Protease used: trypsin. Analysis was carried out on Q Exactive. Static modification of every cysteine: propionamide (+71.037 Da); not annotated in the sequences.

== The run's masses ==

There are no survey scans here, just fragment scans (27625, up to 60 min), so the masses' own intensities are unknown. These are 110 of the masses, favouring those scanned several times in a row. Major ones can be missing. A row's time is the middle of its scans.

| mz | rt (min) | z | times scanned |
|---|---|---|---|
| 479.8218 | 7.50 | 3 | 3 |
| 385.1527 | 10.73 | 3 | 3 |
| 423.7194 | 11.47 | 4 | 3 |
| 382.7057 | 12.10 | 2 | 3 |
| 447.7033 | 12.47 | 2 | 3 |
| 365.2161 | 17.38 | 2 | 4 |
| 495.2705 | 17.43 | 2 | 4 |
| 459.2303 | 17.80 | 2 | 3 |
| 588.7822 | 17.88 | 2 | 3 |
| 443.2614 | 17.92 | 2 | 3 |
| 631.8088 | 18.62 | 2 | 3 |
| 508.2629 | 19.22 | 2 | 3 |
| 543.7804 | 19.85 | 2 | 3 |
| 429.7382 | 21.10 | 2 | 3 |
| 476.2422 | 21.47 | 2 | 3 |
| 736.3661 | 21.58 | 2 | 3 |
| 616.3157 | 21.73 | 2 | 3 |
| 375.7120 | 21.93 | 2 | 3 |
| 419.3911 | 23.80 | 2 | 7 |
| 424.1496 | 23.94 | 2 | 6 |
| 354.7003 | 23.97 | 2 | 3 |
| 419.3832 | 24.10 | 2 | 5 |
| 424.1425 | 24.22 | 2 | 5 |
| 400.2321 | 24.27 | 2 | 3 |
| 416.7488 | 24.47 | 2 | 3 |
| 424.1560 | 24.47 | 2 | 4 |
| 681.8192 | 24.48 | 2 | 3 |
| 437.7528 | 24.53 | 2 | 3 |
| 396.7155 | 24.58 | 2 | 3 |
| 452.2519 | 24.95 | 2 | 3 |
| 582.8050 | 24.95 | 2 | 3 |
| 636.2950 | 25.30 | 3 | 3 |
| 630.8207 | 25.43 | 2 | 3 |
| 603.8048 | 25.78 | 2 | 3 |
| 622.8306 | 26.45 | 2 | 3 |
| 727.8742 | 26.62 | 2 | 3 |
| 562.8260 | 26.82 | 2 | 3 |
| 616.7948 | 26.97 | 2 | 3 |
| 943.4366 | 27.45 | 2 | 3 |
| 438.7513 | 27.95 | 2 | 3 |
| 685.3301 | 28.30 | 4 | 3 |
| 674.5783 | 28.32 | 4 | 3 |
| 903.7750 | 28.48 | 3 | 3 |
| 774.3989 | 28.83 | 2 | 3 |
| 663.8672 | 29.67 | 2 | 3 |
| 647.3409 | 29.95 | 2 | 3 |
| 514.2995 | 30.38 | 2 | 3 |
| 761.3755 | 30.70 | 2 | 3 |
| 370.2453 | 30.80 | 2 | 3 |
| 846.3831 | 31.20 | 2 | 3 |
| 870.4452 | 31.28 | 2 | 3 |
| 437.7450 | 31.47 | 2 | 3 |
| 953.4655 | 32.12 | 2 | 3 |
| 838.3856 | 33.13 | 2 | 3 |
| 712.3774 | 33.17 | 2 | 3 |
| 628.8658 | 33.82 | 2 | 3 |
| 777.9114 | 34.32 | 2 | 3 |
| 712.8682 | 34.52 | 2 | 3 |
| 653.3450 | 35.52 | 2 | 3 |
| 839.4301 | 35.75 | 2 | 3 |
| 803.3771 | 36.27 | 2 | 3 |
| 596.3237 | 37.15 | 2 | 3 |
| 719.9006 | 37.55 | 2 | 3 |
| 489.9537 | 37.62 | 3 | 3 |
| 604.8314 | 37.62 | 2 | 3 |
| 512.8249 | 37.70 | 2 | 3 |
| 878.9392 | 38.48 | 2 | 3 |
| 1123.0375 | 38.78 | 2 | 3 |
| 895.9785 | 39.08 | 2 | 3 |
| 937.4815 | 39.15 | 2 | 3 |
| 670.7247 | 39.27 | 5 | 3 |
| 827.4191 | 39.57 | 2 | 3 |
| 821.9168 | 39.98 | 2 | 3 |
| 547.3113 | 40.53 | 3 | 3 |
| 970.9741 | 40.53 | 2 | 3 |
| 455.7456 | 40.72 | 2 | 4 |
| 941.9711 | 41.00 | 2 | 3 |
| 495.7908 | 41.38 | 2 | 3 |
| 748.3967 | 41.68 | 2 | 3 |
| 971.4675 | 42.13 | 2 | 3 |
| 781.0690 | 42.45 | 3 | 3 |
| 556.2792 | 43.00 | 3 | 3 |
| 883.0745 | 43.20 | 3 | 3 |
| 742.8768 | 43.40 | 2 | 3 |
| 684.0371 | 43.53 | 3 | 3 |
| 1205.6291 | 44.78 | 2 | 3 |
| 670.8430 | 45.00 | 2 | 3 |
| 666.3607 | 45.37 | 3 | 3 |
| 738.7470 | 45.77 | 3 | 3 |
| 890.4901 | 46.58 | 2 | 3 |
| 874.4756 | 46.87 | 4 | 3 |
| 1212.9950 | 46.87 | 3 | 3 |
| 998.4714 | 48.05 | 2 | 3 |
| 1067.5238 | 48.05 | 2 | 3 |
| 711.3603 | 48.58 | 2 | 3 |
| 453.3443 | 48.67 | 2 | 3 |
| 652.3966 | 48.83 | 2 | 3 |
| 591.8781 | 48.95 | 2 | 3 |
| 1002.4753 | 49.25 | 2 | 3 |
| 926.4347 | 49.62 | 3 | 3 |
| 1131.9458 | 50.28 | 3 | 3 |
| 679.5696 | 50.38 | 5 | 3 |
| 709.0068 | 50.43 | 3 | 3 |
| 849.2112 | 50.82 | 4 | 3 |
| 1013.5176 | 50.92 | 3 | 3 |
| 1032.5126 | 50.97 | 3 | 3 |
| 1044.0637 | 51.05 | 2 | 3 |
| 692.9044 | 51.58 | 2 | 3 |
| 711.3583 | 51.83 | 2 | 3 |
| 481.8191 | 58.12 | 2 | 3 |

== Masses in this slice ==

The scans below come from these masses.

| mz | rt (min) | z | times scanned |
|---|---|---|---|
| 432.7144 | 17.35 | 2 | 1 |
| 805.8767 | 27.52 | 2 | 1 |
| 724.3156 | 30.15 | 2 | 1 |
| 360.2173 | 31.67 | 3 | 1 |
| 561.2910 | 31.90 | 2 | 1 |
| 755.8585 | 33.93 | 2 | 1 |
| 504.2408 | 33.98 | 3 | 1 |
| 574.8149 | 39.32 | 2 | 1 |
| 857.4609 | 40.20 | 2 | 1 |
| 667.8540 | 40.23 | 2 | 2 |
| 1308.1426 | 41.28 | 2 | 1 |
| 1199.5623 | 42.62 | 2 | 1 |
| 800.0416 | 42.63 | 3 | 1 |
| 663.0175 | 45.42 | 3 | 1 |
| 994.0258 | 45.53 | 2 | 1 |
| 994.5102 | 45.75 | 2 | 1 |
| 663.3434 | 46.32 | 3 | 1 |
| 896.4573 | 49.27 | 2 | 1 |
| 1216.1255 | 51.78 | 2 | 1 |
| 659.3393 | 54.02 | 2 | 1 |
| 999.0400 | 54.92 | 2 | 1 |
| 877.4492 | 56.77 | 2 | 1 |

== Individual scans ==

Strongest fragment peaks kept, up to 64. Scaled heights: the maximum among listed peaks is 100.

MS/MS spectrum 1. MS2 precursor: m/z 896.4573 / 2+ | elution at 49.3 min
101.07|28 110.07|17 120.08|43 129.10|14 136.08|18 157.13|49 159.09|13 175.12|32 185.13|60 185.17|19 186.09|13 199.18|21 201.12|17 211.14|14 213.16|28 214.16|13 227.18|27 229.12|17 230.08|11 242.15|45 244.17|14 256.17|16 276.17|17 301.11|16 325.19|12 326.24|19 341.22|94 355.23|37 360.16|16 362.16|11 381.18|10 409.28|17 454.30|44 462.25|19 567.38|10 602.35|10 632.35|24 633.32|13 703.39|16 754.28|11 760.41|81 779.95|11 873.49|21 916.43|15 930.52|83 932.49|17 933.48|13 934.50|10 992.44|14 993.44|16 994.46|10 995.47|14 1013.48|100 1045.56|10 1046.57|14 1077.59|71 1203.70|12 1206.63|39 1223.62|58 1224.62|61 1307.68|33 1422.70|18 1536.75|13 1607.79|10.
Peak assignments: no ion series assigned
Possible sequences: not identified

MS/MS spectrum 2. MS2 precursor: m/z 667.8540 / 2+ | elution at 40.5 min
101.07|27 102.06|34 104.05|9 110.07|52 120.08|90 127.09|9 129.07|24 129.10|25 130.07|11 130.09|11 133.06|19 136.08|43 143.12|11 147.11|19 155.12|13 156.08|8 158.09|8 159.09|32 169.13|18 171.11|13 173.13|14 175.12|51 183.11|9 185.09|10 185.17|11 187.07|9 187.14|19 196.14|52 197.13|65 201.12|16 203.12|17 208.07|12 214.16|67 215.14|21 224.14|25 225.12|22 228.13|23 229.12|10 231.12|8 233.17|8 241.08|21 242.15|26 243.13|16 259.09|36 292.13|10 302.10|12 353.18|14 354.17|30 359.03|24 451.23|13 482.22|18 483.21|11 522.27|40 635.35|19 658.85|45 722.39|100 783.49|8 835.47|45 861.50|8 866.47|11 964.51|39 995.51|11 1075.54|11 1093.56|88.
Peak assignments:
| m/z | ion |
|---|---|
| 175.12 | y1 +R |
| 451.23 | y3 +FE |
| 522.27 | y4 +A |
| 635.35 | y5 +I |
| 722.39 | y6 +S |
| 835.47 | y7 +I |
| 964.51 | y8 +E |
| 1093.56 | y9 +E |
| 242.15 | b2 +QI |
| 158.09 | y1-NH3 |
| 1075.54 | y9-H2O |
| 224.14 | b2-H2O |
| 225.12 | b2-NH3 |
| 353.18 | b3-H2O |
| 354.17 | b3-NH3 |
| 482.22 | b4-H2O |
| 483.21 | b4-NH3 |
| 866.47 | b8-H2O |
| 101.07 | a1 |
| 214.16 | a2 |
| 658.85 | precursor-H2O²⁺ |
| 173.13 | int IS-CO |
| 183.11 | int IS-H2O |
| 201.12 | int IS |
| 215.14 | int IE-CO |
| 241.08 | int EE-H2O |
| 243.13 | int IE |
| 259.09 | int EE |
| 102.06 | imm E |
| 120.08 | imm F |
Possible sequences:
1. QIEEISIAFER (very strong)

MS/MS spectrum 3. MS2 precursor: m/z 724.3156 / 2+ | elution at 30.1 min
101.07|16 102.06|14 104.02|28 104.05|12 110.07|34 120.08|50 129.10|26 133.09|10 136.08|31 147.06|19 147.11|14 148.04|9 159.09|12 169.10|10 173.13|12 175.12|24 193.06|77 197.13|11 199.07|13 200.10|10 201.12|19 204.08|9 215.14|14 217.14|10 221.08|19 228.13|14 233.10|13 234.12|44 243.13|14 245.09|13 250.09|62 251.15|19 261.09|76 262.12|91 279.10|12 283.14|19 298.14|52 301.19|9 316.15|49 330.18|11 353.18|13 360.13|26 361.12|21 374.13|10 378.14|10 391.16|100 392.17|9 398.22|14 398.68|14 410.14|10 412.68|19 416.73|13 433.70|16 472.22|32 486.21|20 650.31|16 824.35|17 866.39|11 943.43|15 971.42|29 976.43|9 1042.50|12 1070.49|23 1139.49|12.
Peak assignments:
| m/z | ion |
|---|---|
| 193.06 | y1 +C |
| 250.09 | y2 +G |
| 378.14 | y3 +Q |
| 251.15 | b2 +LH |
| 398.22 | b3 +F |
| 650.31 | b5 +HD |
| 824.35 | b6 +C |
| 412.68 | b6²⁺ |
| 971.42 | b7 +F |
| 486.21 | b7²⁺ |
| 1070.49 | b8 +V |
| 361.12 | y3-NH3 |
| 943.43 | a7 |
| 1042.50 | a8 |
| 101.07 | imm Q |
| 110.07 | imm H |
| 120.08 | imm F |
Possible sequences:
1. LHFHDCFVQGC (very strong)

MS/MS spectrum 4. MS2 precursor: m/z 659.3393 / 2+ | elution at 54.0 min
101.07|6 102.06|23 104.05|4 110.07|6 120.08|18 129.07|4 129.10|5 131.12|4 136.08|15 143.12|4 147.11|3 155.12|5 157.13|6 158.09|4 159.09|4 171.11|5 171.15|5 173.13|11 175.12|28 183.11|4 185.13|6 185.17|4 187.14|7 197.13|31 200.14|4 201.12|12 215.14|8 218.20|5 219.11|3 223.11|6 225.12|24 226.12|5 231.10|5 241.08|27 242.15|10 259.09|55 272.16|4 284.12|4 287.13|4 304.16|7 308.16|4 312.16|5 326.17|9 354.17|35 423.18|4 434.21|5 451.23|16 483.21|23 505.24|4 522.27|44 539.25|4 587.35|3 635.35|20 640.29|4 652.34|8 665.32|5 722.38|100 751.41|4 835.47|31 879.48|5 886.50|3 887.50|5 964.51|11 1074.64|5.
Compared with scan 2, the neutral mass is about 17.03 Da lighter. The peaks in common include that scan's y1, y3, y4, y5, y6, y7 and y8. Moved by the same mass: scan 2's b2 to 225.12.
Peak assignments:
| m/z | ion |
|---|---|
| 175.12 | y1 +R |
| 304.16 | y2 +E |
| 451.23 | y3 +F |
| 522.27 | y4 +A |
| 635.35 | y5 +I |
| 722.38 | y6 +S |
| 835.47 | y7 +I |
| 964.51 | y8 +E |
| 225.12 | b2 +(-17.03)-QI |
| 354.17 | b3 +E |
| 483.21 | b4 +E |
| 158.09 | y1-NH3 |
| 287.13 | y2-NH3 |
| 434.21 | y3-NH3 |
| 505.24 | y4-NH3 |
| 665.32 | b6-H2O |
| 197.13 | a2 |
| 326.17 | a3 |
| 157.13 | int IA-CO |
| 173.13 | int IS-CO |
| 183.11 | int IS-H2O |
| 185.13 | int IA |
| 201.12 | int IS |
| 219.11 | int AF |
| 231.10 | int EE-CO |
| 241.08 | int EE-H2O |
| 259.09 | int EE |
| 272.16 | int SIA |
| 101.07 | imm Q |
| 102.06 | imm E |
| 120.08 | imm F |
Possible sequences:
1. (-17.03)-QIEEISIAFER (very strong)

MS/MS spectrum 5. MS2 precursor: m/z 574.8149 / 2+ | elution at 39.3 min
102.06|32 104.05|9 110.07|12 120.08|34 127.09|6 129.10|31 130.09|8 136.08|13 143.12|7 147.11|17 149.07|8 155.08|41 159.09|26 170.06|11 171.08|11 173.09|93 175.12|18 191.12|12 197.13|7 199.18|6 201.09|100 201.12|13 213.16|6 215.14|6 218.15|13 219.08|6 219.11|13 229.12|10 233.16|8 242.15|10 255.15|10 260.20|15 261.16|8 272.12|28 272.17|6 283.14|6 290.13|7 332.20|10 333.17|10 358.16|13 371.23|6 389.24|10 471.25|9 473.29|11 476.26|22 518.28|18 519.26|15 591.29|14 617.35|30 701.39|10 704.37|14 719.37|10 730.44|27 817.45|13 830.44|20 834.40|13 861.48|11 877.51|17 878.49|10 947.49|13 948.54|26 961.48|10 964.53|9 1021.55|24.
Peak assignments:
| m/z | ion |
|---|---|
| 147.11 | y1 +K |
| 260.20 | y2 +L |
| 389.24 | y3 +E |
| 518.28 | y4 +E |
| 617.35 | y5 +V |
| 730.44 | y6 +I |
| 877.51 | y7 +F |
| 948.54 | y8 +A |
| 201.09 | b2 +AE |
| 272.12 | b3 +A |
| 129.10 | y1-H2O |
| 130.09 | y1-NH3 |
| 371.23 | y3-H2O |
| 173.09 | a2 |
| 191.12 | int AF-CO |
| 213.16 | int IV |
| 219.11 | int AF |
| 229.12 | int VE |
| 233.16 | int FI-CO |
| 261.16 | int FI |
| 332.20 | int AFI |
| 358.16 | int VEE |
| 471.25 | int IVEE |
| 102.06 | imm E |
| 120.08 | imm F |
Possible sequences:
1. AEAFIVEELK (very strong)
Another precursor seems to contribute: AELDSLWDAK [z=2] - y2 218.15, y3 333.17, y4 519.26, y7 834.40, y8 947.49

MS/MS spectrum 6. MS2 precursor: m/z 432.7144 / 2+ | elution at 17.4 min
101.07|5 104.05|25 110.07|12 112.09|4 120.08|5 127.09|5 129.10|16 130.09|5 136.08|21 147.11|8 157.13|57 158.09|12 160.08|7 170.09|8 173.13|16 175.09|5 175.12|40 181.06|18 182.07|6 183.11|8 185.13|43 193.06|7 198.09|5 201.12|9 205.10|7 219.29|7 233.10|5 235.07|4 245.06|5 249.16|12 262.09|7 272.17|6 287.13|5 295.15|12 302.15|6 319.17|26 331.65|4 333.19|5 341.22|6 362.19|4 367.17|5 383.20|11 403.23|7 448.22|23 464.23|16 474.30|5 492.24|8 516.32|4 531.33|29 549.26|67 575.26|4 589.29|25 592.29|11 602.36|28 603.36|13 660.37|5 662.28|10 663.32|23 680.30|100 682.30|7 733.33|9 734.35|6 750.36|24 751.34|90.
Peak assignments:
| m/z | ion |
|---|---|
| 175.12 | y1 +R |
| 319.17 | y3 +SG |
| 448.22 | y4 +E |
| 549.26 | y5 +T |
| 680.30 | y6 +M |
| 751.34 | y7 +A |
| 185.13 | b2 +IA |
| 158.09 | y1-NH3 |
| 302.15 | y3-NH3 |
| 331.65 | y6-H2O²⁺ |
| 733.33 | y7-H2O |
| 367.17 | y7-H2O²⁺ |
| 157.13 | a2 |
| 205.10 | int MT-CO |
| 233.10 | int MT |
| 104.05 | imm M |
| 112.09 | imm R-NH3 |
Possible sequences:
1. IAMTESGR (very strong)

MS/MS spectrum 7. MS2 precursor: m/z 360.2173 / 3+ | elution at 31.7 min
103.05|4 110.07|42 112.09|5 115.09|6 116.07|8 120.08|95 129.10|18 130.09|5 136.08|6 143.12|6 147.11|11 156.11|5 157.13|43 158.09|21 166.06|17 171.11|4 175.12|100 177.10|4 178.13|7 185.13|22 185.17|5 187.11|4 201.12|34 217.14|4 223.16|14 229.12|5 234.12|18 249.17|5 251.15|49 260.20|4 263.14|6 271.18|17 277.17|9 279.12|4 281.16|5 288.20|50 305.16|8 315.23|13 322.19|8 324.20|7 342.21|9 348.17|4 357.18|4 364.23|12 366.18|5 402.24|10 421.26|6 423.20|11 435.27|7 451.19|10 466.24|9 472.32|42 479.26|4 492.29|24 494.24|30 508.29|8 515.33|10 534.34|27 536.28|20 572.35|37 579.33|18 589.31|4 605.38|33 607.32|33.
Peak assignments:
| m/z | ion |
|---|---|
| 175.12 | y1 +R |
| 288.20 | y2 +L |
| 472.32 | y4 +LA |
| 251.15 | b2 +IH |
| 364.23 | b3 +L |
| 479.26 | b4 +D |
| 536.28 | b5 +G |
| 607.32 | b6 +A |
| 158.09 | y1-NH3 |
| 271.18 | y2-NH3 |
| 342.21 | y3-NH3 |
| 589.31 | b6-H2O |
| 223.16 | a2 |
| 508.29 | a5 |
| 579.33 | a6 |
| 357.18 | int LDGA |
| 366.18 | int HLD |
| 423.20 | int HLDG |
| 110.07 | imm H |
| 112.09 | imm R-NH3 |
Possible sequences:
1. IHLDGALALR (strong)

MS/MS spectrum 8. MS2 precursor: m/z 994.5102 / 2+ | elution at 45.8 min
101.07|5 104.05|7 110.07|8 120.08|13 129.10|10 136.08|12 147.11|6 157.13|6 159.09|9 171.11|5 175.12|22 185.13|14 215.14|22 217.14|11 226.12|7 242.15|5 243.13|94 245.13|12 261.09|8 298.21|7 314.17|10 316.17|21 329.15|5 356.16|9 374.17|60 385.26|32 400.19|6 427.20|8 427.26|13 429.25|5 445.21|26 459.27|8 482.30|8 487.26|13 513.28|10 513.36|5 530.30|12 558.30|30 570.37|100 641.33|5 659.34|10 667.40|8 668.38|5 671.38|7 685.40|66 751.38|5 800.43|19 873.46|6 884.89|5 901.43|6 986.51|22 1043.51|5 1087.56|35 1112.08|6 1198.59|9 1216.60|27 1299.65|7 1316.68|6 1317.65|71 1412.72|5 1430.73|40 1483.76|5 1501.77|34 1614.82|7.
Peak assignments:
| m/z | ion |
|---|---|
| 175.12 | y1 +R |
| 385.26 | y3 +PI |
| 513.36 | y4 +K |
| 570.37 | y5 +G |
| 685.40 | y6 +N(+0.98) |
| 800.43 | y7 +D |
| 986.51 | y8 +W |
| 1087.56 | y9 +T |
| 1216.60 | y10 +E |
| 1317.65 | y11 +T |
| 1430.73 | y12 +L |
| 1501.77 | y13 +A |
| 751.38 | y13²⁺ |
| 873.46 | y15²⁺ +ML |
| 243.13 | b2 +LE |
| 374.17 | b3 +M |
| 487.26 | b4 +L |
| 558.30 | b5 +A |
| 671.38 | b6 +L |
| 1198.59 | y10-H2O |
| 1412.72 | y12-H2O |
| 1483.76 | y13-H2O |
| 356.16 | b3-H2O |
| 215.14 | a2 |
| 459.27 | a4 |
| 530.30 | a5 |
| 157.13 | int LA-CO |
| 185.13 | int LA |
| 217.14 | int ML-CO |
| 245.13 | int ML |
| 261.09 | int EM |
| 298.21 | int LAL |
| 316.17 | int MLA |
| 429.25 | int MLAL |
| 445.21 | int EMLA |
| 104.05 | imm M |
| 159.09 | imm W |
Possible sequences:
1. LEMLALTETWDN(+0.98)GKPIR (very strong)

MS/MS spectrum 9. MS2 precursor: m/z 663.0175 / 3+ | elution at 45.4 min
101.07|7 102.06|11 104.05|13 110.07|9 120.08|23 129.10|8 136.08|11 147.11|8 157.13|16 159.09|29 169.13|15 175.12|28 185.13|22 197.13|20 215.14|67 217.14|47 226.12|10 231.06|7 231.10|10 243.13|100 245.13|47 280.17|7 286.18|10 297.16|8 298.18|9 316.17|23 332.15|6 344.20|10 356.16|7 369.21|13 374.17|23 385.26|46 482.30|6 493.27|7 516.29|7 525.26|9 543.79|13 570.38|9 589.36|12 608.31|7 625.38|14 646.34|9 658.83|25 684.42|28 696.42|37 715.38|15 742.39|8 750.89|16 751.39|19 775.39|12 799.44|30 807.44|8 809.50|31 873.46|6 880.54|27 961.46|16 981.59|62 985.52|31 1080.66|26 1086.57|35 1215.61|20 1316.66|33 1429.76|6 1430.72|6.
Compared with scan 8, this peptide measures about 0.98 Da lighter. Shared peaks include scan 8's b2, b3, y1, y3 and y5. Shifted by that mass: scan 8's y6 to 684.42, y7 to 799.44, y8 to 985.52, y9 to 1086.57, y10 to 1215.61.
Peak assignments:
| m/z | ion |
|---|---|
| 175.12 | y1 +R |
| 385.26 | y3 +PI |
| 570.38 | y5 +GK |
| 684.42 | y6 +N |
| 799.44 | y7 +D |
| 985.52 | y8 +W |
| 493.27 | y8²⁺ |
| 1086.57 | y9 +T |
| 543.79 | y9²⁺ |
| 1215.61 | y10 +E |
| 608.31 | y10²⁺ |
| 1316.66 | y11 +T |
| 658.83 | y11²⁺ |
| 1429.76 | y12 +L |
| 715.38 | y12²⁺ |
| 750.89 | y13²⁺ +A |
| 807.44 | y14²⁺ +L |
| 243.13 | b2 +LE |
| 374.17 | b3 +M |
| 356.16 | b3-H2O |
| 215.14 | a2 |
| 157.13 | int LA-CO |
| 185.13 | int LA |
| 231.10 | int TE |
| 286.18 | int ALT |
| 316.17 | int MLA |
| 332.15 | int TET |
| 102.06 | imm E |
| 104.05 | imm M |
| 159.09 | imm W |
| 751.39 | y13²⁺ M+1 |
Possible sequences:
1. LEMLALTETWDNGKPIR (very strong)
Another precursor seems to contribute: FPVTAIASILHR [z=2] - b2 245.13, b3 344.20, b5 516.29, y5 625.38, y6 696.42, y7 809.50, y8 880.54, y9 981.59, y10 1080.66

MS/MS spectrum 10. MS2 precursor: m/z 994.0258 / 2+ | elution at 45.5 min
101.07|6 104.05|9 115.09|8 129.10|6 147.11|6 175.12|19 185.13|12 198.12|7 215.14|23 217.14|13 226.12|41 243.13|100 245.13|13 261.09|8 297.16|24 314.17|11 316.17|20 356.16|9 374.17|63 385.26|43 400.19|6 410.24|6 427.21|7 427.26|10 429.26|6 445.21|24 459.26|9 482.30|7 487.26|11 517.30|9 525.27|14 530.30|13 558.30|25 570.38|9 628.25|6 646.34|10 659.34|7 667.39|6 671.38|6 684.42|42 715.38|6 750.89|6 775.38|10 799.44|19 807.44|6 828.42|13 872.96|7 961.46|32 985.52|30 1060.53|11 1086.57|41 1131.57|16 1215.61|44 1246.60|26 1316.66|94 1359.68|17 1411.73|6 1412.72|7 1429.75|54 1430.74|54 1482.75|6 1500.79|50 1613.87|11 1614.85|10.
The same neutral mass as scan 9, in a different charge state and at about the same time. Shared peaks include that scan's y8, y9, y10, y11, y12, y12²⁺, y13²⁺ and y14²⁺.
Peak assignments:
| m/z | ion |
|---|---|
| 175.12 | y1 +R |
| 385.26 | y3 +PI |
| 570.38 | y5 +GK |
| 684.42 | y6 +N |
| 799.44 | y7 +D |
| 985.52 | y8 +W |
| 1086.57 | y9 +T |
| 1215.61 | y10 +E |
| 1316.66 | y11 +T |
| 1429.75 | y12 +L |
| 715.38 | y12²⁺ |
| 1500.79 | y13 +A |
| 750.89 | y13²⁺ |
| 1613.87 | y14 +L |
| 807.44 | y14²⁺ |
| 872.96 | y15²⁺ +M |
| 243.13 | b2 +LE |
| 374.17 | b3 +M |
| 487.26 | b4 +L |
| 558.30 | b5 +A |
| 671.38 | b6 +L |
| 667.39 | y6-NH3 |
| 1411.73 | y12-H2O |
| 1412.72 | y12-NH3 |
| 356.16 | b3-H2O |
| 215.14 | a2 |
| 459.26 | a4 |
| 530.30 | a5 |
| 185.13 | int LA |
| 217.14 | int ML-CO |
| 245.13 | int ML |
| 261.09 | int EM |
| 316.17 | int MLA |
| 429.26 | int MLAL |
| 445.21 | int EMLA |
| 104.05 | imm M |
| 1430.74 | y12 M+1 |
Possible sequences:
1. LEMLALTETWDNGKPIR (very strong)
Another precursor seems to contribute: DDTPQALDAVWEEEQIK [z=2] - y1 147.11, y4 517.30, y5 646.34, y6 775.38, y7 961.46, y8 1060.53, y9 1131.57, y10 1246.60, y11 1359.68

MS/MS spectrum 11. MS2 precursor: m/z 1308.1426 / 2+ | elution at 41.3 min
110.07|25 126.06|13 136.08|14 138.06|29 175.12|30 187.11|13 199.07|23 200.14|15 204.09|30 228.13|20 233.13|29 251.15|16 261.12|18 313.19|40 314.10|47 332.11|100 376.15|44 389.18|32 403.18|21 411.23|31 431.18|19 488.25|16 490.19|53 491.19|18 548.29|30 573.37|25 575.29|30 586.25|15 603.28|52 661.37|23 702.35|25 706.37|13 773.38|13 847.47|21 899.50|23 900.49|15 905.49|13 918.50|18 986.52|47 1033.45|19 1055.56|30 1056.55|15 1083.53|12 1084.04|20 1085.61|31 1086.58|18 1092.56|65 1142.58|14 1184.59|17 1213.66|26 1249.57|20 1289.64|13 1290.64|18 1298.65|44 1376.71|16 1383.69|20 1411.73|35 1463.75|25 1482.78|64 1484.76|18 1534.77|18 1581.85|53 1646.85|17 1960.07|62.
Peak assignments:
| m/z | ion |
|---|---|
| 411.23 | y3 +YTK |
| 548.29 | y4 +H |
| 661.37 | y5 +L |
| 847.47 | y7 +SV |
| 918.50 | y8 +A |
| 1055.56 | y9 +H |
| 1184.59 | y10 +E |
| 1298.65 | y11 +N |
| 1411.73 | y12 +L |
| 706.37 | y12²⁺ |
| 1482.78 | y13 +A |
| 1581.85 | y14 +V |
| 1092.56 | y19²⁺ |
| 332.11 | b3 +DTD |
| 431.18 | b4 +V |
| 1033.45 | b9 |
| 900.49 | y8-H2O |
| 1084.04 | y19-NH3²⁺ |
| 199.07 | b2-H2O |
| 314.10 | b3-H2O |
| 403.18 | a4 |
| 187.11 | int SV |
| 200.14 | int NI-CO |
| 228.13 | int NI |
| 233.13 | int PY-CO |
| 251.15 | int LH |
| 261.12 | int PY |
| 376.15 | int PYD |
| 490.19 | int PYDN |
| 603.28 | int PYDNI |
| 702.35 | int PYDNIV |
| 110.07 | imm H |
| 136.08 | imm Y |
Possible sequences:
1. DTDVPYDNIVALNEHASVLHYTK isolated at M+1 (very strong)

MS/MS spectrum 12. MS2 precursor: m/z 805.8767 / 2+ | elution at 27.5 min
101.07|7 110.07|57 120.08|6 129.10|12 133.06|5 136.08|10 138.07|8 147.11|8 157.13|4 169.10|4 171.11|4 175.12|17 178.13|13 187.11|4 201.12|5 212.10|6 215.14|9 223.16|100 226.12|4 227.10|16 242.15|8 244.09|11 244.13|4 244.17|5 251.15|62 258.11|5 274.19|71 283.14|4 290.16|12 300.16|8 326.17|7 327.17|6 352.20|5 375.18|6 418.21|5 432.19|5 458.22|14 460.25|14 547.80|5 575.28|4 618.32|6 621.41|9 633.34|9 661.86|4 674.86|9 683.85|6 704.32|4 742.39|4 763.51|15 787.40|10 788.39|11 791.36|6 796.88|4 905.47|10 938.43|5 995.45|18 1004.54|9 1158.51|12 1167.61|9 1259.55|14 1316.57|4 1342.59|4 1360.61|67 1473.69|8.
Peak assignments:
| m/z | ion |
|---|---|
| 175.12 | y1 +R |
| 274.19 | y2 +V |
| 460.25 | y4 +AD |
| 575.28 | y5 +D |
| 704.32 | y6 +E |
| 791.36 | y7 +S |
| 938.43 | y8 +F |
| 995.45 | y9 +G |
| 1158.51 | y10 +Y |
| 1259.55 | y11 +T |
| 1360.61 | y12 +T |
| 1473.69 | y13 +I |
| 251.15 | b2 +HI |
| 352.20 | b3 +T |
| 1342.59 | y12-H2O |
| 223.16 | a2 |
| 796.88 | precursor-H2O²⁺ |
| 215.14 | int IT |
| 110.07 | imm H |
| 120.08 | imm F |
| 136.08 | imm Y |
Possible sequences:
1. HITTYGFSEDADVR (very strong)

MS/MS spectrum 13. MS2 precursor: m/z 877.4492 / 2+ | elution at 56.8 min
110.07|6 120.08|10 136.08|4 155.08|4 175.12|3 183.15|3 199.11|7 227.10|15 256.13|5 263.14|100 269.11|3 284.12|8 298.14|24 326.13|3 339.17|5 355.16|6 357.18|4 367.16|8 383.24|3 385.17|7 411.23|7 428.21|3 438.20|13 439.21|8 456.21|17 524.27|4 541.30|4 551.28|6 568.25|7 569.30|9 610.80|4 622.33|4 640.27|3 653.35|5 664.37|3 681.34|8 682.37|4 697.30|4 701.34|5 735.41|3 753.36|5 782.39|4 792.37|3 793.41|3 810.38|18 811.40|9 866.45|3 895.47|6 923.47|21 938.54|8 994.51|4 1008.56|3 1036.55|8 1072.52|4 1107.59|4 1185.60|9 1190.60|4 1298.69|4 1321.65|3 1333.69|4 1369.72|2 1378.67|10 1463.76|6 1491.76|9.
Peak assignments:
| m/z | ion |
|---|---|
| 263.14 | y2 +PF |
| 701.34 | y6 |
| 1072.52 | y9 +ELE |
| 1185.60 | y10 +L |
| 1298.69 | y11 +I |
| 1369.72 | y12 +A |
| 256.13 | b3 +TGP |
| 385.17 | b4 +E |
| 456.21 | b5 +A |
| 569.30 | b6 +I |
| 1190.60 | b11 |
| 1321.65 | b12 +M |
| 1378.67 | b13 +G |
| 1491.76 | b14 +L |
| 367.16 | b4-H2O |
| 438.20 | b5-H2O |
| 551.28 | b6-H2O |
| 664.37 | b7-H2O |
| 793.41 | b8-H2O |
| 357.18 | a4 |
| 428.21 | a5 |
| 541.30 | a6 |
| 1463.76 | a14 |
| 155.08 | int GP |
| 199.11 | int PE-CO |
| 227.10 | int PE |
| 269.11 | int HM |
| 284.12 | int GPE |
| 298.14 | int PEA |
| 326.13 | int HMG |
| 355.16 | int GPEA |
| 439.21 | int HMGL |
| 110.07 | imm H |
| 120.08 | imm F |
Possible sequences:
1. TGPEAILELEHMGLPF (very strong)

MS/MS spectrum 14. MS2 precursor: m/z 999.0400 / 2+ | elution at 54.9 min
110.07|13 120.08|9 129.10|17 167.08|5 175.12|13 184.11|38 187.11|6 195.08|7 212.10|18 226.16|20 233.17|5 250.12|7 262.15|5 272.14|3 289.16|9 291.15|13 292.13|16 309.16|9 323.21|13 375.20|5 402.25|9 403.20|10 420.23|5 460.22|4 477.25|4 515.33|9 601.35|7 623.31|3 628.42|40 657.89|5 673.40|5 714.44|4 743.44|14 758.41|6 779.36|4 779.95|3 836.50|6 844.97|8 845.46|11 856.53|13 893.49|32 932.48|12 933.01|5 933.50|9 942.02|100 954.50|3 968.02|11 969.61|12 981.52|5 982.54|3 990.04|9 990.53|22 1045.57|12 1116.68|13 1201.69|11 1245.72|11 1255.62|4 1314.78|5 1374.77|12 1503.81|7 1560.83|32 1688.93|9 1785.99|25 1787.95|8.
Peak assignments:
| m/z | ion |
|---|---|
| 175.12 | y1 +R |
| 289.16 | y2 +N |
| 402.25 | y3 +I |
| 515.33 | y4 +L |
| 628.42 | y5 +L |
| 743.44 | y6 +D |
| 856.53 | y7 +L |
| 969.61 | y8 +L |
| 1116.68 | y9 +F |
| 1245.72 | y10 +E |
| 1374.77 | y11 +E |
| 1503.81 | y12 +E |
| 1560.83 | y13 +G |
| 1688.93 | y14 +K |
| 844.97 | y14²⁺ |
| 1785.99 | y15 +P |
| 893.49 | y15²⁺ |
| 942.02 | y16²⁺ +P |
| 212.10 | b2 +NP |
| 309.16 | b3 +P |
| 623.31 | b6 +KGE |
| 272.14 | y2-NH3 |
| 933.01 | y16-H2O²⁺ |
| 933.50 | y16-NH3²⁺ |
| 195.08 | b2-NH3 |
| 291.15 | b3-H2O |
| 292.13 | b3-NH3 |
| 420.23 | b4-NH3 |
| 477.25 | b5-NH3 |
| 184.11 | a2 |
| 990.04 | precursor-H2O²⁺ |
| 990.53 | precursor-NH3²⁺ |
| 226.16 | int PK |
| 323.21 | int PPK |
| 120.08 | imm F |
| 845.46 | y14²⁺ M+1 |
Possible sequences:
1. NPPKGEEEFLLDLLINR (very strong)

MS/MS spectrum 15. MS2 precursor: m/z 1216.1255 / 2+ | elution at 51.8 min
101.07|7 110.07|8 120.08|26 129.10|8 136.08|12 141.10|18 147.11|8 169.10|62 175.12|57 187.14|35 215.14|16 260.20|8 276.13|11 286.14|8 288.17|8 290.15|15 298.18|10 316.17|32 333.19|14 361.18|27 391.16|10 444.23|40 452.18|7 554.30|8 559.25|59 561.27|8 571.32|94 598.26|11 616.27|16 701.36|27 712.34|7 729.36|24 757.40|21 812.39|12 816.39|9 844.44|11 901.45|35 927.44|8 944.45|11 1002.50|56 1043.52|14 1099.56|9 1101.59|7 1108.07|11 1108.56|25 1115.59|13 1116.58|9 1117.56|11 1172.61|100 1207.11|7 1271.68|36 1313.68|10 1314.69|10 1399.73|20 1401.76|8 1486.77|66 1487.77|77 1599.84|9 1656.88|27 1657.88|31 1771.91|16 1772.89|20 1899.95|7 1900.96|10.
Peak assignments:
| m/z | ion |
|---|---|
| 175.12 | y1 +R |
| 290.15 | y2 +D |
| 361.18 | y3 +A |
| 571.32 | y5 +PI |
| 757.40 | y6 +W |
| 844.44 | y7 +S |
| 901.45 | y8 +G |
| 1002.50 | y9 +T |
| 1115.59 | y10 +I |
| 1172.61 | y11 +G |
| 1271.68 | y12 +V |
| 1399.73 | y13 +Q |
| 1486.77 | y14 +S |
| 1599.84 | y15 +I |
| 1656.88 | y16 +G |
| 1771.91 | y17 +D |
| 1899.95 | y18 +Q |
| 298.18 | b3 +TVP |
| 554.30 | y5-NH3 |
| 1207.11 | precursor-H2O²⁺ |
| 141.10 | int PA-CO |
| 169.10 | int PA |
| 187.14 | int IT-CO |
| 215.14 | int IT |
| 286.14 | int DGI |
| 101.07 | imm Q |
| 136.08 | imm Y |
| 1487.77 | y14 M+1 |
| 1657.88 | y16 M+1 |
| 1900.96 | y18 M+1 |
Possible sequences:
1. TVPAYQDGISQVGITGSWPIADR (strong)

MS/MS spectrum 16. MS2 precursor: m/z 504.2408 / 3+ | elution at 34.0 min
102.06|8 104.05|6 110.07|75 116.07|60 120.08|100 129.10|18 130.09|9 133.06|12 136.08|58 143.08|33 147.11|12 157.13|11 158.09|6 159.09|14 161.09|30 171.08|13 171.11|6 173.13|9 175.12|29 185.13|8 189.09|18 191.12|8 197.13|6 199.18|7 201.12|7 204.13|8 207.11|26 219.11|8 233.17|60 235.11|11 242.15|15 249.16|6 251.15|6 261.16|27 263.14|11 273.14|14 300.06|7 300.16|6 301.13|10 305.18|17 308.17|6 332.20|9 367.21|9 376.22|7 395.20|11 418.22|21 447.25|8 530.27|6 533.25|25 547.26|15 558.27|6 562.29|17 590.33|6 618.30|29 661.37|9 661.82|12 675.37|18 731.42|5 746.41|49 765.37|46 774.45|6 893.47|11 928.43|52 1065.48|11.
Peak assignments:
| m/z | ion |
|---|---|
| 175.12 | y1 +R |
| 418.22 | y3 +GW |
| 547.26 | y4 +E |
| 618.30 | y5 +A |
| 765.37 | y6 +F |
| 928.43 | y7 +Y |
| 533.25 | y8²⁺ +H |
| 661.82 | y11²⁺ +SGI |
| 189.09 | b2 +ST |
| 158.09 | y1-NH3 |
| 171.08 | b2-H2O |
| 161.09 | a2 |
| 171.11 | int GI |
| 191.12 | int FA-CO |
| 219.11 | int FA |
| 251.15 | int IH |
| 273.14 | int HY-CO |
| 301.13 | int HY |
| 308.17 | int GIH |
| 395.20 | int SGIH |
| 102.06 | imm E |
| 110.07 | imm H |
| 120.08 | imm F |
| 136.08 | imm Y |
| 159.09 | imm W |
Possible sequences:
1. STSGIHYFAEGWR (weak)
2. STSGLHYFAEGWR (weak)
The I/L forms fit the peaks equally well.
Another precursor seems to contribute: LFALDAATGK [z=2] - y1 147.11, y2 204.13, b2 261.16, y3 305.18, b3 332.20, y4 376.22, y5 447.25, y6 562.29, y7 675.37, y8 746.41, y9 893.47

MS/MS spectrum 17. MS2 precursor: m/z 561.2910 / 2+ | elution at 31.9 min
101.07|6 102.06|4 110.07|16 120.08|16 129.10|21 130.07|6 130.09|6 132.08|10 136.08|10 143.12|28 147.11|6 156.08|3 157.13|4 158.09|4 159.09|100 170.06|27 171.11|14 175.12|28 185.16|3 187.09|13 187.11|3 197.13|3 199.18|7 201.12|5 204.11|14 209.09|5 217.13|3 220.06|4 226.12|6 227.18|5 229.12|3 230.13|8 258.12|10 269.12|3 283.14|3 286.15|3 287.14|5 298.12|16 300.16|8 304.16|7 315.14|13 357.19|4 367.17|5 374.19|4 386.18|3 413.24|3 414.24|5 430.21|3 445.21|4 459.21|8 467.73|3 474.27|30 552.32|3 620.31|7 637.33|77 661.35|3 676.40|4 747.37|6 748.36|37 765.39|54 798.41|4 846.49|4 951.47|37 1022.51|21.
Peak assignments:
| m/z | ion |
|---|---|
| 175.12 | y1 +R |
| 304.16 | y2 +E |
| 474.27 | y4 +GI |
| 637.33 | y5 +Y |
| 765.39 | y6 +Q |
| 951.47 | y7 +W |
| 1022.51 | y8 +A |
| 171.11 | b2 +VA |
| 357.19 | b3 +W |
| 158.09 | y1-NH3 |
| 286.15 | y2-H2O |
| 287.14 | y2-NH3 |
| 620.31 | y5-NH3 |
| 747.37 | y6-H2O |
| 748.36 | y6-NH3 |
| 374.19 | y6-H2O²⁺ |
| 467.73 | y7-NH3²⁺ |
| 143.12 | a2 |
| 258.12 | int AW |
| 300.16 | int GIE |
| 315.14 | int WQ |
| 386.18 | int AWQ |
| 101.07 | imm Q |
| 102.06 | imm E |
| 136.08 | imm Y |
| 159.09 | imm W |
Possible sequences:
1. VAWQYGIER (very strong)

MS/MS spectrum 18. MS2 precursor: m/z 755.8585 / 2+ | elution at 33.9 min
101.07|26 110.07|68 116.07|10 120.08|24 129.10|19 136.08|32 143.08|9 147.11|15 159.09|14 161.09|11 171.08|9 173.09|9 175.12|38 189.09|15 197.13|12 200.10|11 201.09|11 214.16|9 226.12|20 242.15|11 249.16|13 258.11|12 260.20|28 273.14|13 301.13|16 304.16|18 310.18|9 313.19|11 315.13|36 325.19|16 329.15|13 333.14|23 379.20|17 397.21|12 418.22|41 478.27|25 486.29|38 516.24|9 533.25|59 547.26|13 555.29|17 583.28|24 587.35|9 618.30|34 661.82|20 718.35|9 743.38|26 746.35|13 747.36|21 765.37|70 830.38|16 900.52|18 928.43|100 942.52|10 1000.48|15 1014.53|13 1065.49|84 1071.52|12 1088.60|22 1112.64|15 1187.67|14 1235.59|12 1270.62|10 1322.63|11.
Peak assignments:
| m/z | ion |
|---|---|
| 175.12 | y1 +R |
| 418.22 | y3 +GW |
| 547.26 | y4 +E |
| 618.30 | y5 +A |
| 765.37 | y6 +F |
| 928.43 | y7 +Y |
| 1065.49 | y8 +H |
| 533.25 | y8²⁺ |
| 1322.63 | y11 +SGI |
| 661.82 | y11²⁺ |
| 189.09 | b2 +ST |
| 333.14 | b4 +SG |
| 583.28 | b6 +IH |
| 746.35 | b7 +Y |
| 171.08 | b2-H2O |
| 258.11 | b3-H2O |
| 315.13 | b4-H2O |
| 161.09 | a2 |
| 555.29 | a6 |
| 718.35 | a7 |
| 273.14 | int HY-CO |
| 301.13 | int HY |
| 110.07 | imm H |
| 120.08 | imm F |
| 136.08 | imm Y |
| 159.09 | imm W |
Possible sequences:
1. STSGIHYFAEGWR (weak)
2. STSGLHYFAEGWR (weak)
The I/L forms fit the peaks equally well.
Another precursor seems to contribute: AEQAGLQNLTPELK [z=2] - y1 147.11, b2 201.09, y2 260.20, b3 329.15, y4 486.29, y8 942.52, y10 1112.64

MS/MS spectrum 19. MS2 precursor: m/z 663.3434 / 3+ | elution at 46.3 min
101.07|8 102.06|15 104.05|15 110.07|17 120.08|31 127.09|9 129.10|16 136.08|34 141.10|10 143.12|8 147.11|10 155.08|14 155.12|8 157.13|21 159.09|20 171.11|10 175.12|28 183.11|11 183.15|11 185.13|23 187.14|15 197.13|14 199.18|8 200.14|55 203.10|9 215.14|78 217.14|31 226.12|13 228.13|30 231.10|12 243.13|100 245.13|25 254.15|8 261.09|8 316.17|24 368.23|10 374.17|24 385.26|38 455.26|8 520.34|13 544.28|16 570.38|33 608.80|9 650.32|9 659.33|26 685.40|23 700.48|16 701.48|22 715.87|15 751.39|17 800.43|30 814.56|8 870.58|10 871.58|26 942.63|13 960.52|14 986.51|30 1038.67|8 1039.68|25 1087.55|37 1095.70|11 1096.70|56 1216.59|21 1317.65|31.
Same neutral mass as scan 8, at another charge. The peaks in common include scan 8's y5, y6, y7, y8, y9, y10, y11 and y13²⁺.
Peak assignments:
| m/z | ion |
|---|---|
| 175.12 | y1 +R |
| 385.26 | y3 +PI |
| 570.38 | y5 +GK |
| 685.40 | y6 +N(+0.98) |
| 800.43 | y7 +D |
| 986.51 | y8 +W |
| 1087.55 | y9 +T |
| 544.28 | y9²⁺ |
| 1216.59 | y10 +E |
| 608.80 | y10²⁺ |
| 1317.65 | y11 +T |
| 659.33 | y11²⁺ |
| 715.87 | y12²⁺ +L |
| 751.39 | y13²⁺ +A |
| 243.13 | b2 +LE |
| 374.17 | b3 +M |
| 368.23 | y3-NH3 |
| 650.32 | y11-H2O²⁺ |
| 215.14 | a2 |
| 157.13 | int LA-CO |
| 185.13 | int LA |
| 203.10 | int TE-CO |
| 217.14 | int ML-CO |
| 231.10 | int TE |
| 245.13 | int ML |
| 261.09 | int EM |
| 316.17 | int MLA |
| 102.06 | imm E |
| 104.05 | imm M |
| 159.09 | imm W |
Possible sequences:
1. LEMLALTETWDN(+0.98)GKPIR (very strong)

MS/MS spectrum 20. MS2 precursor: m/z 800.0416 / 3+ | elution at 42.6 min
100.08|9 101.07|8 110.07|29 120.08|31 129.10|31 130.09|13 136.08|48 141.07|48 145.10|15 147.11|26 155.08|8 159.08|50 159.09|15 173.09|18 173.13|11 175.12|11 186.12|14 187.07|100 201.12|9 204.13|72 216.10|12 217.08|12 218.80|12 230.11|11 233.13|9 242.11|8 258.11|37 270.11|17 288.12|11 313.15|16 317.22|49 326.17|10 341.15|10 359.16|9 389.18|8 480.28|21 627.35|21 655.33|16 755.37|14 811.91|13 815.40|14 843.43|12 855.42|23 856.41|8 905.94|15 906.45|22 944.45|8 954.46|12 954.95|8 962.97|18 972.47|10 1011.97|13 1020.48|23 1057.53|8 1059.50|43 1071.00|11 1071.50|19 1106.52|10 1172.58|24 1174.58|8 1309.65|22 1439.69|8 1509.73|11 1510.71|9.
Peak assignments:
| m/z | ion |
|---|---|
| 147.11 | y1 +K |
| 204.13 | y2 +G |
| 317.22 | y3 +L |
| 480.28 | y4 +Y |
| 627.35 | y5 +F |
| 843.43 | y7 +TD |
| 972.47 | y8 +E |
| 1059.50 | y9 +S |
| 1172.58 | y10 +L |
| 1309.65 | y11 +H |
| 655.33 | y11²⁺ |
| 1509.73 | y13 +AE |
| 755.37 | y13²⁺ |
| 811.91 | y14²⁺ +L |
| 855.42 | y15²⁺ +S |
| 905.94 | y16²⁺ +T |
| 962.97 | y17²⁺ +N |
| 1020.48 | y18²⁺ +D |
| 1071.00 | y19²⁺ +T |
| 1106.52 | y20²⁺ +A |
| 187.07 | b2 +AD |
| 258.11 | b3 +A |
| 359.16 | b4 +T |
| 129.10 | y1-H2O |
| 130.09 | y1-NH3 |
| 186.12 | y2-H2O |
| 954.46 | y8-H2O |
| 1011.97 | y18-NH3²⁺ |
| 341.15 | b4-H2O |
| 159.08 | a2 |
| 230.11 | a3 |
| 145.10 | int AT-CO |
| 155.08 | int AT-H2O |
| 173.09 | int AT |
| 173.13 | int SL-CO |
| 201.12 | int SL |
| 216.10 | int NT |
| 217.08 | int TD |
| 270.11 | int DAT-H2O |
| 288.12 | int DAT |
| 110.07 | imm H |
| 120.08 | imm F |
| 136.08 | imm Y |
| 906.45 | y16²⁺ M+1 |
| 1071.50 | y19²⁺ M+1 |
Possible sequences:
1. ADATDNTSLAEHLSETDFYLGK (very strong)

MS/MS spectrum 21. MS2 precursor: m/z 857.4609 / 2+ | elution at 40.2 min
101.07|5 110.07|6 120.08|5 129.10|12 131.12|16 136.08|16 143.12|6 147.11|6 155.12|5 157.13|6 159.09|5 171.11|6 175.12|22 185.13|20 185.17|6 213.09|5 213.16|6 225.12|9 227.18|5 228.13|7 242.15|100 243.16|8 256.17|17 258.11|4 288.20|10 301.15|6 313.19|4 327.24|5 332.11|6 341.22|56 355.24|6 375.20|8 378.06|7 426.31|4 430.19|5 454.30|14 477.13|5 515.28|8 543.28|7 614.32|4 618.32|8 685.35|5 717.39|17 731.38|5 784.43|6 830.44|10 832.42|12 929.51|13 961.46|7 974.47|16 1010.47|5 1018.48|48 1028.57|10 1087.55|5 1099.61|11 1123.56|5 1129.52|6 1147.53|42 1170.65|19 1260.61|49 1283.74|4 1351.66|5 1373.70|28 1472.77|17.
Peak assignments:
| m/z | ion |
|---|---|
| 175.12 | y1 +R |
| 288.20 | y2 +I |
| 618.32 | y5 +SNE |
| 717.39 | y6 +V |
| 832.42 | y7 +D |
| 961.46 | y8 +E |
| 1018.48 | y9 +G |
| 1147.53 | y10 +E |
| 1260.61 | y11 +L |
| 1373.70 | y12 +I |
| 1472.77 | y13 +V |
| 242.15 | b2 +LQ |
| 341.22 | b3 +V |
| 454.30 | b4 +I |
| 1129.52 | y10-H2O |
| 225.12 | b2-NH3 |
| 426.31 | a4 |
| 185.17 | int VI-CO |
| 213.16 | int VI |
| 227.18 | int IL |
| 228.13 | int QV |
| 101.07 | imm Q |
Possible sequences:
1. LQVILEGEDVSNEIR (strong)
Another precursor seems to contribute: KGDEIAAVVLQVDAER [z=2] - b3 301.15, y3 375.20, b4 430.19, b5 543.28, b6 614.32, b7 685.35, y7 830.44, y8 929.51, y9 1028.57, y10 1099.61, y11 1170.65, y12 1283.74

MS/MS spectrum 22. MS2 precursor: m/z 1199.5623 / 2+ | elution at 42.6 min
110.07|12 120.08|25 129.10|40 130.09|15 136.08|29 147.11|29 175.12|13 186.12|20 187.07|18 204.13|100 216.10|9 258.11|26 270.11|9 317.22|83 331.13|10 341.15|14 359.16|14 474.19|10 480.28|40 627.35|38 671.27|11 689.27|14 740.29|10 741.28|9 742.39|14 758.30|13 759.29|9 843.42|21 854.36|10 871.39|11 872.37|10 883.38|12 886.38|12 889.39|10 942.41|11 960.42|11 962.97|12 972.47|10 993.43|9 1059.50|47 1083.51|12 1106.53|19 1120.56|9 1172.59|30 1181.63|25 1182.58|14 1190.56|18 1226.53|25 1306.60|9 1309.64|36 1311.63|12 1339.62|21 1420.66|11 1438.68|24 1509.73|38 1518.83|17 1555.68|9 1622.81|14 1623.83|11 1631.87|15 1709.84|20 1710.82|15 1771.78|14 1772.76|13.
Same neutral mass as scan 20, at another charge and at about the same time. Recurring here: that scan's y7, y8, y9, y10, y11, y13, y17²⁺ and y20²⁺.
Peak assignments:
| m/z | ion |
|---|---|
| 147.11 | y1 +K |
| 204.13 | y2 +G |
| 317.22 | y3 +L |
| 480.28 | y4 +Y |
| 627.35 | y5 +F |
| 742.39 | y6 +D |
| 843.42 | y7 +T |
| 972.47 | y8 +E |
| 1059.50 | y9 +S |
| 1172.59 | y10 +L |
| 1309.64 | y11 +H |
| 1438.68 | y12 +E |
| 1509.73 | y13 +A |
| 1622.81 | y14 +L |
| 1709.84 | y15 +S |
| 962.97 | y17²⁺ +NT |
| 1106.53 | y20²⁺ +ATD |
| 187.07 | b2 +AD |
| 258.11 | b3 +A |
| 359.16 | b4 +T |
| 474.19 | b5 +D |
| 689.27 | b7 +NT |
| 889.39 | b9 +SL |
| 960.42 | b10 +A |
| 1226.53 | b12 +EH |
| 1339.62 | b13 +L |
| 1555.68 | b15 +SE |
| 1771.78 | b17 +TD |
| 886.38 | b17²⁺ |
| 129.10 | y1-H2O |
| 130.09 | y1-NH3 |
| 186.12 | y2-H2O |
| 1420.66 | y12-H2O |
| 341.15 | b4-H2O |
| 671.27 | b7-H2O |
| 758.30 | b8-H2O |
| 759.29 | b8-NH3 |
| 871.39 | b9-H2O |
| 872.37 | b9-NH3 |
| 942.41 | b10-H2O |
| 1190.56 | precursor-H2O²⁺ |
| 216.10 | int NT |
| 331.13 | int TDN |
| 110.07 | imm H |
| 120.08 | imm F |
| 136.08 | imm Y |
Possible sequences:
1. ADATDNTSLAEHLSETDFYLGK (very strong)

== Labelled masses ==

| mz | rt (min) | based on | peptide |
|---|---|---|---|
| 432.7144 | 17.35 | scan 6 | IAMTESGR |
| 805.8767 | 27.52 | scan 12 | HITTYGFSEDADVR |
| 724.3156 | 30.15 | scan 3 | LHFHDCFVQGC |
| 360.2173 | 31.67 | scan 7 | IHLDGALALR |
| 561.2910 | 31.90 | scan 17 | VAWQYGIER |
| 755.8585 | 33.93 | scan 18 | STSGIHYFAEGWR (I or L uncertain) |
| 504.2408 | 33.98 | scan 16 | STSGIHYFAEGWR (I or L uncertain) |
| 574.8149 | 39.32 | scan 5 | AEAFIVEELK |
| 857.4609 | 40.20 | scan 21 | LQVILEGEDVSNEIR |
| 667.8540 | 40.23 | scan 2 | QIEEISIAFER |
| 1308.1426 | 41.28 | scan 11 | DTDVPYDNIVALNEHASVLHYTK isolated at M+1 |
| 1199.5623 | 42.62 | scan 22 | ADATDNTSLAEHLSETDFYLGK |
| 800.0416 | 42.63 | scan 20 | ADATDNTSLAEHLSETDFYLGK |
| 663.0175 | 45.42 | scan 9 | LEMLALTETWDNGKPIR |
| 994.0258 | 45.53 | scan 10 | LEMLALTETWDNGKPIR |
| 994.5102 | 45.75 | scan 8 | LEMLALTETWDN(+0.98)GKPIR |
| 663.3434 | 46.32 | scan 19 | LEMLALTETWDN(+0.98)GKPIR |
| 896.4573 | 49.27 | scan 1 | unknown |
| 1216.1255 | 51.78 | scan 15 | TVPAYQDGISQVGITGSWPIADR |
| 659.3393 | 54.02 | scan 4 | (-17.03)-QIEEISIAFER |
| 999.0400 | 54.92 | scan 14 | NPPKGEEEFLLDLLINR |
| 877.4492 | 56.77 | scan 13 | TGPEAILELEHMGLPF |